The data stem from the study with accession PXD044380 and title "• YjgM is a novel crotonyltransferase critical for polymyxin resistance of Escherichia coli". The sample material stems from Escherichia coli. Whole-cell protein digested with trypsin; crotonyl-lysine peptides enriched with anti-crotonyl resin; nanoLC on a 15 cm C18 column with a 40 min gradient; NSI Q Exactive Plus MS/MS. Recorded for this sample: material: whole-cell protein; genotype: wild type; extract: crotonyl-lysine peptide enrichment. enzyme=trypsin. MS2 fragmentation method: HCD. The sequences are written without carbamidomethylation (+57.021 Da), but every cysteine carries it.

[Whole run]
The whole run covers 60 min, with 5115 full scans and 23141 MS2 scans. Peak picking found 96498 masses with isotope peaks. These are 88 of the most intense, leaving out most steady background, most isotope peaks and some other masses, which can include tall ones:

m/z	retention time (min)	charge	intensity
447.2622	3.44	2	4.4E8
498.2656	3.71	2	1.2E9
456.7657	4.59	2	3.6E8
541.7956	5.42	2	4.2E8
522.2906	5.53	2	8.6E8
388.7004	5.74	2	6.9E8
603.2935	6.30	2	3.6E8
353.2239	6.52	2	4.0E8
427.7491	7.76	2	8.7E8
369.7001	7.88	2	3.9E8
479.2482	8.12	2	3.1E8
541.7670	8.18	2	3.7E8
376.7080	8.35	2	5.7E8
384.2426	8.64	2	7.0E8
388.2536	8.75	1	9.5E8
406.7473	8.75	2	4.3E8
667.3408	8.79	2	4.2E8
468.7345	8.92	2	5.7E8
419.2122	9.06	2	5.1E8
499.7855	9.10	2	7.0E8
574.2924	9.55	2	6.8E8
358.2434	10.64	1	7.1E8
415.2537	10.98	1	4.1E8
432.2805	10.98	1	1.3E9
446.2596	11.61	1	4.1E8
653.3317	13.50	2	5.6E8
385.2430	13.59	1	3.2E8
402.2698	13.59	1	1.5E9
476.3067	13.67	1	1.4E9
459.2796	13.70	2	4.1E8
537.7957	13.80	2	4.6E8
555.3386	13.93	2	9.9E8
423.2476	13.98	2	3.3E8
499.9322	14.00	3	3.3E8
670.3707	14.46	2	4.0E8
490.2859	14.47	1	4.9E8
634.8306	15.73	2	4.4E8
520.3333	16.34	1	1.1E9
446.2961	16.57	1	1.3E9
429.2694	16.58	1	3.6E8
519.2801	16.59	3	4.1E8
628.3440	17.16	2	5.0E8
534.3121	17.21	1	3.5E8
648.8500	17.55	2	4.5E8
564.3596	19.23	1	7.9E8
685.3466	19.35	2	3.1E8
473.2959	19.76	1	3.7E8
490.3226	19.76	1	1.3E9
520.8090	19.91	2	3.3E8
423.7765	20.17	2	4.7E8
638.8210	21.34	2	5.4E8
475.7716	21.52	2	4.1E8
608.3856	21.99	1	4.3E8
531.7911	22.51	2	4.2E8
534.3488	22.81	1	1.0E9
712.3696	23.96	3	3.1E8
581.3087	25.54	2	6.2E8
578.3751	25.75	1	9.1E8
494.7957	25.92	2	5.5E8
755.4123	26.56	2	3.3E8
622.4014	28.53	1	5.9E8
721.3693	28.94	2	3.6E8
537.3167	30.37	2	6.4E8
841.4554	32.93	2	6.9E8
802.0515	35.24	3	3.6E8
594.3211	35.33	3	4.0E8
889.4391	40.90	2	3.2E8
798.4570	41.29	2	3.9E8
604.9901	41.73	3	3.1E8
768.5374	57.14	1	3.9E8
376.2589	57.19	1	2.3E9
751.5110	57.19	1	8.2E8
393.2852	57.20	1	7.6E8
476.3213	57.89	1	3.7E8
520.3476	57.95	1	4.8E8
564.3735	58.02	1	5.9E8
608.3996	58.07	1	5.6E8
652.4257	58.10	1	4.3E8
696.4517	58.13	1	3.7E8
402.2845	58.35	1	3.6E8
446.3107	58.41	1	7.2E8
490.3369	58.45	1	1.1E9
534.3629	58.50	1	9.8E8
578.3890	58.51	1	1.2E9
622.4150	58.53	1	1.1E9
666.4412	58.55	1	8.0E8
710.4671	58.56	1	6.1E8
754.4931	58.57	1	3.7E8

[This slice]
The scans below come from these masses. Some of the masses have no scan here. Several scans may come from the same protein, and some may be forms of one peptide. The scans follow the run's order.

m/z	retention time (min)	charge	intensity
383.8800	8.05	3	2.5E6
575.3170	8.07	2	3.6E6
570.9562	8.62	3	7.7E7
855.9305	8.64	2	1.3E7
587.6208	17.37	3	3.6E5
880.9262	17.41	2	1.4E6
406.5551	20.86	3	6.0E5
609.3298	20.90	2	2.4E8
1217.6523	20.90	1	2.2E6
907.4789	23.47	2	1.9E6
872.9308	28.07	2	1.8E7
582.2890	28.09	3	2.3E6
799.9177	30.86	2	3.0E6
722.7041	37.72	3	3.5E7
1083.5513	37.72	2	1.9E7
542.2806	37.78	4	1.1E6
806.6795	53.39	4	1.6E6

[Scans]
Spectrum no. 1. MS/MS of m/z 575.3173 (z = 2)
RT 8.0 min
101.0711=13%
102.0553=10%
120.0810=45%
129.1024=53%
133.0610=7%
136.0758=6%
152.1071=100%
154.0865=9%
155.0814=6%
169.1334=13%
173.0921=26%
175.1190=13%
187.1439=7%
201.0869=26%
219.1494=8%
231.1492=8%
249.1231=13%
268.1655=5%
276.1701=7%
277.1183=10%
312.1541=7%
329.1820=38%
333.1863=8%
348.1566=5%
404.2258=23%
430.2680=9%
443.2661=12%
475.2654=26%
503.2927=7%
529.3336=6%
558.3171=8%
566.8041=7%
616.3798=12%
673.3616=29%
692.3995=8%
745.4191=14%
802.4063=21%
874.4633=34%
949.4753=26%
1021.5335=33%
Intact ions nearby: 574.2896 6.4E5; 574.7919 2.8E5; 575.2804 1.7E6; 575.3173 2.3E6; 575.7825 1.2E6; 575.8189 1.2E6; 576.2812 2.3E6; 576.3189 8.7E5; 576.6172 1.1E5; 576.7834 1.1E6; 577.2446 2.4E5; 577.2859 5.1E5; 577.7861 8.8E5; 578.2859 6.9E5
Likeliest peptide: KFEELVQTR, firm
Source protein: Chaperone protein DnaK (dnaK, P0A6Z0)
Explained peaks: 175.1190: y1, 404.2258: y3, 503.2927: y4, 616.3798: y5, 745.4191: y6, 1021.5335: y8, 276.1701: b2, 874.4633: b7, 566.8041: precursor-NH3++, 329.1820: internal VQT, 101.0711: imm Q, 102.0553: imm E, 120.0810: imm F

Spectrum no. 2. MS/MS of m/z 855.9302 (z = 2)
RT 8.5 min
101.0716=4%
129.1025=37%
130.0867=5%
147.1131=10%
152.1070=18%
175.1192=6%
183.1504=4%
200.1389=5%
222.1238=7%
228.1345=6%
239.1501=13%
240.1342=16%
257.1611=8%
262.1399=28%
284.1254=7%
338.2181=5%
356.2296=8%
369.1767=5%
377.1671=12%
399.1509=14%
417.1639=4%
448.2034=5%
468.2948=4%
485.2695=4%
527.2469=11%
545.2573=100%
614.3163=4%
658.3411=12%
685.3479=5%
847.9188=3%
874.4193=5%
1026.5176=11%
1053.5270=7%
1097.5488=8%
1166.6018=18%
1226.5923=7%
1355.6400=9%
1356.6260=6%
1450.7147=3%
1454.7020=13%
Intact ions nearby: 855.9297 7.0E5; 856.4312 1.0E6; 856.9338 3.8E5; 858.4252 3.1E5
Likeliest peptide: KQVEEAGDK[Crotonyl]LPADDK, firm
Source protein: Chaperone protein DnaK (dnaK, P0A6Z0)
Explained peaks: 147.1131: y1, 262.1399: y2, 377.1671: y3, 448.2034: y4, 545.2573: y5, 658.3411: y6, 1026.5176: y9, 1097.5488: y10, 1226.5923: y11, 1355.6400: y12, 1454.7020: y13, 257.1611: b2, 356.2296: b3, 485.2695: b4, 614.3163: b5, 685.3479: b6, 1053.5270: b9, 1166.6018: b10, 129.1025: y1-H2O, 130.0867: y1-NH3, 527.2469: y5-H2O, 239.1501: b2-H2O, 240.1342: b2-NH3, 338.2181: b3-H2O, 200.1389: internal QV-CO, 228.1345: internal QV, 284.1254: internal PAD, 369.1767: internal GDK[Crotonyl], 399.1509: internal PADD, 101.0716: imm Q

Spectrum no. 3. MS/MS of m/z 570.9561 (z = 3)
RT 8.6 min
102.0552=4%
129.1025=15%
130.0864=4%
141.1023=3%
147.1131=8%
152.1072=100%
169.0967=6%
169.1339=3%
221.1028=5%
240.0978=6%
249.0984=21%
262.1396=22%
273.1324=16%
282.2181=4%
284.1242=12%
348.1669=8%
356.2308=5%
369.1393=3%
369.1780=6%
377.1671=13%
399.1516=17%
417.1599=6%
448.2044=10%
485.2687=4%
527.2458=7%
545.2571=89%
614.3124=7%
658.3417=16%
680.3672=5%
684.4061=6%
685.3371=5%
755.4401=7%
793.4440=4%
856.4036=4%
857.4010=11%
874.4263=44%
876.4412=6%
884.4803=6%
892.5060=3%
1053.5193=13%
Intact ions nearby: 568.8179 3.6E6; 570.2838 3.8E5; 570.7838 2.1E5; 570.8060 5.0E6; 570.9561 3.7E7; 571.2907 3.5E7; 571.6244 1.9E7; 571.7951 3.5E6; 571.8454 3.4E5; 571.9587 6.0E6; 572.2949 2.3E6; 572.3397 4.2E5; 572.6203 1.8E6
Same neutral mass as scan 2, at another charge and at about the same time. Shared peaks include that scan's b5, b9, y1, y2, y3, y4, y5 and y6.
Likeliest peptide: KQVEEAGDK[Crotonyl]LPADDK, firm
Source protein: Chaperone protein DnaK (dnaK, P0A6Z0)
Explained peaks: 147.1131: y1, 262.1396: y2, 377.1671: y3, 448.2044: y4, 545.2571: y5, 273.1324: y5++, 658.3417: y6, 356.2308: b3, 485.2687: b4, 614.3124: b5, 857.4010: b8, 1053.5193: b9, 129.1025: y1-H2O, 130.0864: y1-NH3, 527.2458: y5-H2O, 141.1023: internal PA-CO, 169.0967: internal PA, 284.1242: internal PAD, 369.1780: internal GDK[Crotonyl], 399.1516: internal PADD, 102.0552: imm E

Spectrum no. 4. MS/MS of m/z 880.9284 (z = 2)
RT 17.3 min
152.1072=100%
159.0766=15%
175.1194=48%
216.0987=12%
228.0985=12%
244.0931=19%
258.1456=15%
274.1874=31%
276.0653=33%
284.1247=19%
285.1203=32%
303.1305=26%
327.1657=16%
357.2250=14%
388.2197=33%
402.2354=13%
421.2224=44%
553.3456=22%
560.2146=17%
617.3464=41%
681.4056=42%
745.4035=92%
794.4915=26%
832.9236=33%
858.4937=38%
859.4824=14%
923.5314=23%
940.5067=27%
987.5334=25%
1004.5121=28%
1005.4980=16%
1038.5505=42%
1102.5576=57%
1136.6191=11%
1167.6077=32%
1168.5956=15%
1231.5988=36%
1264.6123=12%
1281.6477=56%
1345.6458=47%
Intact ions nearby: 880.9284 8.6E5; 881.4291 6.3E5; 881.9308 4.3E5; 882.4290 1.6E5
Likeliest peptide: ASSGLNEDEIQK[Crotonyl]M[Oxidation]VR, firm
Source protein: Chaperone protein DnaK (dnaK, P0A6Z0)
Explained peaks: 175.1194: y1, 274.1874: y2, 421.2224: y3, 617.3464: y4, 745.4035: y5, 858.4937: y6, 987.5334: y7, 1102.5576: y8, 1231.5988: y9, 1345.6458: y10, 159.0766: b2, 303.1305: b4, 357.2250: y3-CH4SO, 553.3456: y4-CH4SO, 681.4056: y5-CH4SO, 794.4915: y6-CH4SO, 923.5314: y7-CH4SO, 1167.6077: y9-CH4SO, 1281.6477: y10-CH4SO, 228.0985: b3-H2O, 285.1203: b4-H2O, 216.0987: internal NE-CO, 244.0931: internal NE, 258.1456: internal SGL

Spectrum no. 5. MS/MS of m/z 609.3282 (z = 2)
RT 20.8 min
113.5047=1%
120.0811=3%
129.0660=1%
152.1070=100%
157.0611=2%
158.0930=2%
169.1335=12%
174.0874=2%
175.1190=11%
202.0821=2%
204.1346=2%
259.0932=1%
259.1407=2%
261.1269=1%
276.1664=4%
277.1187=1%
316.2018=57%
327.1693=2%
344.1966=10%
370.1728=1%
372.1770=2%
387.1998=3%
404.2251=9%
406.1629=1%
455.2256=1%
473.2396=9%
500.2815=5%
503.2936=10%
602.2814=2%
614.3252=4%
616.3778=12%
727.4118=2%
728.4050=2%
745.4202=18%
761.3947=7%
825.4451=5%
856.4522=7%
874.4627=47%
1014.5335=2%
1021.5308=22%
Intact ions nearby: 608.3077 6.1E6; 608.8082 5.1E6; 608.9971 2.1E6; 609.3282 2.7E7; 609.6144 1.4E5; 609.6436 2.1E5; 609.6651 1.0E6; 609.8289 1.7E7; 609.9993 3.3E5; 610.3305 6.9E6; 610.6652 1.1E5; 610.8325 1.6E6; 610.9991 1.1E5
Relative to scan 1, this peptide measures about 68.02 Da heavier. The peaks in common include scan 1's y1, y3, y4, y5, y6 and y8. Shifted by that mass: scan 1's b2 to 344.1966.
Likeliest peptide: K[Crotonyl]FEELVQTR, firm
Source protein: Chaperone protein DnaK (dnaK, P0A6Z0)
Explained peaks: 175.1190: y1, 276.1664: y2, 404.2251: y3, 503.2936: y4, 616.3778: y5, 745.4202: y6, 874.4627: y7, 1021.5308: y8, 344.1966: b2, 473.2396: b3, 602.2814: b4, 158.0930: y1-NH3, 259.1407: y2-NH3, 387.1998: y3-NH3, 727.4118: y6-H2O, 856.4522: y7-H2O, 327.1693: b2-NH3, 455.2256: b3-H2O, 169.1335: a1, 316.2018: a2, 259.0932: internal EE, 277.1187: internal FE, 372.1770: internal EEL, 406.1629: internal FEE, 120.0811: imm F

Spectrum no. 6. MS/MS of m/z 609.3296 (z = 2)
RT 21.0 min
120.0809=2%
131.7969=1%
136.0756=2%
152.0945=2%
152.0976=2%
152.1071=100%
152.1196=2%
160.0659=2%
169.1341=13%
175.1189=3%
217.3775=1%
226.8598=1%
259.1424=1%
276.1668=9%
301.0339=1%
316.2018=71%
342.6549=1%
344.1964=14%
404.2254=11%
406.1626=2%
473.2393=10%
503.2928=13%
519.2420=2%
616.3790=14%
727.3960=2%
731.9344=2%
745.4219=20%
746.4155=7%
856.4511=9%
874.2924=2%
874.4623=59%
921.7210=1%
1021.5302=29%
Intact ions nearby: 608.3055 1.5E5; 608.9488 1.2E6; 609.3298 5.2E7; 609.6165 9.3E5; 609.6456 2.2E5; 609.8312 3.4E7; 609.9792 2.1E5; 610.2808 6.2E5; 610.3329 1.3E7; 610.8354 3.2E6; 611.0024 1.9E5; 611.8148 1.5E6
The same precursor as scan 5 and at about the same time. Recurring here: that scan's y1, y2, y3, y4, y5, y6, y7 and y8.
Likeliest peptide: K[Crotonyl]FEELVQTR, firm
Source protein: Chaperone protein DnaK (dnaK, P0A6Z0)
Explained peaks: 175.1189: y1, 276.1668: y2, 404.2254: y3, 503.2928: y4, 616.3790: y5, 745.4219: y6, 874.4623: y7, 1021.5302: y8, 344.1964: b2, 473.2393: b3, 259.1424: y2-NH3, 856.4511: y7-H2O, 169.1341: a1, 316.2018: a2, 406.1626: internal FEE, 519.2420: internal FEEL, 120.0809: imm F

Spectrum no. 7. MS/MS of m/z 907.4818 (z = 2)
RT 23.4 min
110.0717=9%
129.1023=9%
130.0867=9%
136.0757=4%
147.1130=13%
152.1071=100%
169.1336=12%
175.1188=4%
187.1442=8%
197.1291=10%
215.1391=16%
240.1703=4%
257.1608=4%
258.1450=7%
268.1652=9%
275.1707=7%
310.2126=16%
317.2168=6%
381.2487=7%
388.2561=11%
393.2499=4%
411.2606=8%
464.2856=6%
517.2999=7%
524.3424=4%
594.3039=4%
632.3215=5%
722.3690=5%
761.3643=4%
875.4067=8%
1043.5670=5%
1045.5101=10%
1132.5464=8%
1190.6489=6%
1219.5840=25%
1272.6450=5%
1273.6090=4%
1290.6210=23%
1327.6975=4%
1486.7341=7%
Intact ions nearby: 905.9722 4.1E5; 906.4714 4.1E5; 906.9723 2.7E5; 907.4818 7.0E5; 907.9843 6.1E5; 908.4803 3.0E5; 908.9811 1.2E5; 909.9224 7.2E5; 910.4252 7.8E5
Likeliest peptide: ITIK[Crotonyl]ASSGLNEDEIQK, firm
Source protein: Chaperone protein DnaK (dnaK, P0A6Z0)
Explained peaks: 147.1130: y1, 275.1707: y2, 388.2561: y3, 517.2999: y4, 632.3215: y5, 761.3643: y6, 875.4067: y7, 1045.5101: y9, 1132.5464: y10, 1219.5840: y11, 1290.6210: y12, 1486.7341: y13, 215.1391: b2, 524.3424: b4, 129.1023: y1-H2O, 130.0867: y1-NH3, 257.1608: y2-H2O, 258.1450: y2-NH3, 1273.6090: y12-NH3, 197.1291: b2-H2O, 310.2126: b3-H2O, 187.1442: a2, 240.1703: internal K[Crotonyl]A-CO, 268.1652: internal K[Crotonyl]A, 381.2487: internal IK[Crotonyl]A, 393.2499: internal TIK[Crotonyl]-H2O, 411.2606: internal TIK[Crotonyl]

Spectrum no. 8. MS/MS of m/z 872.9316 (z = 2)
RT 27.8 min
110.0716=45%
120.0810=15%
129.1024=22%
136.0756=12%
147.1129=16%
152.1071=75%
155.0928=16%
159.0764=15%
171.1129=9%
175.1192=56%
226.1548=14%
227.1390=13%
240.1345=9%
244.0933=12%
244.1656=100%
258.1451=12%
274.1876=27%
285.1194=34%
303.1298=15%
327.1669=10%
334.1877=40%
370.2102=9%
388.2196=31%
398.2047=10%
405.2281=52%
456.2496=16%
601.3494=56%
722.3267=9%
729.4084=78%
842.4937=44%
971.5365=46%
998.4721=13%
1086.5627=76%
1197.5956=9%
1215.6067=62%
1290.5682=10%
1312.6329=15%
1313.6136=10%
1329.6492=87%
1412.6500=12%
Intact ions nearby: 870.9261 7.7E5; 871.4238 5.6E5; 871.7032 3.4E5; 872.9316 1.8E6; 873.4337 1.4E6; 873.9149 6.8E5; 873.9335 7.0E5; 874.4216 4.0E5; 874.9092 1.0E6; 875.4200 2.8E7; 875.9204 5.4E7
Relative to scan 4, the neutral mass is about 15.99 Da lighter. The peaks in common include that scan's b2, b4, y1 and y2. Moved by the same mass: that scan's y3 to 405.2281, y4 to 601.3494, y5 to 729.4084, y6 to 842.4937, y7 to 971.5365.
Likeliest peptide: ASSGLNEDEIQK[Crotonyl]MVR, firm
Source protein: Chaperone protein DnaK (dnaK, P0A6Z0)
Explained peaks: 175.1192: y1, 274.1876: y2, 405.2281: y3, 601.3494: y4, 729.4084: y5, 842.4937: y6, 971.5365: y7, 1086.5627: y8, 1215.6067: y9, 1329.6492: y10, 159.0764: b2, 303.1298: b4, 1197.5956: y9-H2O, 1312.6329: y10-NH3, 285.1194: b4-H2O, 398.2047: b5-H2O, 171.1129: internal GL, 240.1345: internal SGL-H2O, 244.0933: internal NE, 258.1451: internal SGL

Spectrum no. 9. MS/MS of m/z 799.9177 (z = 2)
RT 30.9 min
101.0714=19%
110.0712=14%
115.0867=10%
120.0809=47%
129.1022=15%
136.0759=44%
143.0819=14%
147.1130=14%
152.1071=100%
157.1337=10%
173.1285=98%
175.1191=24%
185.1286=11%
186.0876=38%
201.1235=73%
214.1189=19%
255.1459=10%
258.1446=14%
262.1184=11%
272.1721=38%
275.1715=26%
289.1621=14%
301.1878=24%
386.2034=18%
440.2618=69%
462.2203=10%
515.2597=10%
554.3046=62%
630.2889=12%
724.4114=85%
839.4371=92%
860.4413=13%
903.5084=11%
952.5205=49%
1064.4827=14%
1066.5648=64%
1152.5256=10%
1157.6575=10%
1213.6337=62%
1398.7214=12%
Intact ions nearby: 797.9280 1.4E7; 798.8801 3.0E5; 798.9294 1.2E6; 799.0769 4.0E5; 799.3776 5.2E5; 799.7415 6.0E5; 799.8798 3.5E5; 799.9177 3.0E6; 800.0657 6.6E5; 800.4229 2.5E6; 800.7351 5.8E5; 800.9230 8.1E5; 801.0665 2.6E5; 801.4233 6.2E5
Likeliest peptide: SLGQFNLDGINPAPR, firm
Source protein: Chaperone protein DnaK (dnaK, P0A6Z0)
Explained peaks: 175.1191: y1, 272.1721: y2, 440.2618: y4, 554.3046: y5, 724.4114: y7, 839.4371: y8, 952.5205: y9, 1066.5648: y10, 1213.6337: y11, 1398.7214: y13, 201.1235: b2, 258.1446: b3, 386.2034: b4, 255.1459: y2-NH3, 515.2597: b5-H2O, 630.2889: b6-NH3, 173.1285: a2, 186.0876: internal GQ, 262.1184: internal FN, 101.0714: imm Q, 120.0809: imm F

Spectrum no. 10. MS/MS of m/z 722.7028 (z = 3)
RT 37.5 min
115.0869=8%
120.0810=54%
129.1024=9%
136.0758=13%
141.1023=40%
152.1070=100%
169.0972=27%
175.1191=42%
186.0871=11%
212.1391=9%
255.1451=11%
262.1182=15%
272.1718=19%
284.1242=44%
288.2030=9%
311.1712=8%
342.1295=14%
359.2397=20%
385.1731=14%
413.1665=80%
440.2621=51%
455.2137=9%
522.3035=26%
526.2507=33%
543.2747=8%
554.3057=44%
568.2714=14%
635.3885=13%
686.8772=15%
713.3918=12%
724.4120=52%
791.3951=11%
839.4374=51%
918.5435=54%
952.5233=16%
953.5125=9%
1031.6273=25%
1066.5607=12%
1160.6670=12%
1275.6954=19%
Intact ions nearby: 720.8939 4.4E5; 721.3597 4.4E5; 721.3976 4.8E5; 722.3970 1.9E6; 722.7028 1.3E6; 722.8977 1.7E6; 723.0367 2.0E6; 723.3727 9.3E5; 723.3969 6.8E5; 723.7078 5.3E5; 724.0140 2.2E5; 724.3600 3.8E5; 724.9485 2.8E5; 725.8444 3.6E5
Against scan 9, the neutral mass is about 567.27 Da heavier. Shared peaks include that scan's y1, y2, y4, y5, y7, y8, y9 and y10.
Likeliest peptide: AADNK[Crotonyl]SLGQFNLDGINPAPR, good
Source protein: Chaperone protein DnaK (dnaK, P0A6Z0)
Explained peaks: 175.1191: y1, 272.1718: y2, 440.2621: y4, 554.3057: y5, 724.4120: y7, 839.4374: y8, 952.5233: y9, 1066.5607: y10, 568.2714: b5, 255.1451: y2-NH3, 115.0869: a2, 120.0810: imm F

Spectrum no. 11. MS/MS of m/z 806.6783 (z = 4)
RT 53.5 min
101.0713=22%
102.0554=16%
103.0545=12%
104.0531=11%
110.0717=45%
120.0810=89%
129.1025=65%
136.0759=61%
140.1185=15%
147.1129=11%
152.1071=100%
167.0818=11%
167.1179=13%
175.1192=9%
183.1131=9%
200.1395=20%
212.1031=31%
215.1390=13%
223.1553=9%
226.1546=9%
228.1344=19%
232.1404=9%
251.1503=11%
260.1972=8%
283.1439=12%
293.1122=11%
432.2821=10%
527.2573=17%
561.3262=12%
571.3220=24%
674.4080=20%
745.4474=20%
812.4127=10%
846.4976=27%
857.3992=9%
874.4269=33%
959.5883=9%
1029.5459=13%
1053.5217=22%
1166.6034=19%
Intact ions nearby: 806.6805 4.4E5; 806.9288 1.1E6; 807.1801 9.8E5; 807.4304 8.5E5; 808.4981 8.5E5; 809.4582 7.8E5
Compared with scan 3, this peptide measures about 1512.84 Da heavier. Recurring here: that scan's b8, b9 and y1. Shifted by that mass, divided by the ion's charge: that scan's y5++ to 1029.5459 (y20++ here).
Likeliest peptide: KQVEEAGDK[Crotonyl]LPADDKTAIESALTALETALK, good
Source protein: Chaperone protein DnaK (dnaK, P0A6Z0)
Explained peaks: 147.1129: y1, 260.1972: y2, 432.2821: y4, 561.3262: y5, 674.4080: y6, 745.4474: y7, 846.4976: y8, 959.5883: y9, 1029.5459: y20++, 857.3992: b8, 1053.5217: b9, 1166.6034: b10, 129.1025: y1-H2O, 120.0810: b2-H2O++, 101.0713: imm Q, 102.0554: imm E

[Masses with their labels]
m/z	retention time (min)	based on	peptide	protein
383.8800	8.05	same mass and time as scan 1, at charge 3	KFEELVQTR	dnaK
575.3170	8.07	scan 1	KFEELVQTR	dnaK
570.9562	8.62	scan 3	KQVEEAGDK[Crotonyl]LPADDK	dnaK
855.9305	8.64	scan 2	KQVEEAGDK[Crotonyl]LPADDK	dnaK
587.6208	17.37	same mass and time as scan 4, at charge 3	ASSGLNEDEIQK[Crotonyl]M[Oxidation]VR	dnaK
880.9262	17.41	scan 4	ASSGLNEDEIQK[Crotonyl]M[Oxidation]VR	dnaK
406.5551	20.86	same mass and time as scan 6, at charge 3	K[Crotonyl]FEELVQTR	dnaK
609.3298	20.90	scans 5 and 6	K[Crotonyl]FEELVQTR	dnaK
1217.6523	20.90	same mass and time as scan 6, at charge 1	K[Crotonyl]FEELVQTR	dnaK
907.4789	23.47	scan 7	ITIK[Crotonyl]ASSGLNEDEIQK	dnaK
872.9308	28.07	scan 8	ASSGLNEDEIQK[Crotonyl]MVR	dnaK
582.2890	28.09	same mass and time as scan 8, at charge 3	ASSGLNEDEIQK[Crotonyl]MVR	dnaK
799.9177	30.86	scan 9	SLGQFNLDGINPAPR	dnaK
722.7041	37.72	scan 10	AADNK[Crotonyl]SLGQFNLDGINPAPR	dnaK
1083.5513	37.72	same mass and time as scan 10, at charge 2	AADNK[Crotonyl]SLGQFNLDGINPAPR	dnaK
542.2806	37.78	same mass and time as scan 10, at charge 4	AADNK[Crotonyl]SLGQFNLDGINPAPR	dnaK
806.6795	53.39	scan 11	KQVEEAGDK[Crotonyl]LPADDKTAIESALTALETALK	dnaK

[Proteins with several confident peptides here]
- Scans 1, 2, 3, 4, 5, 6, 7, 8, 9, 10 and 11: 7 peptides of Chaperone protein DnaK (dnaK, P0A6Z0). These scans cover residues 448-467, 499-517, 528-536 and 548-577 of its 638 residues.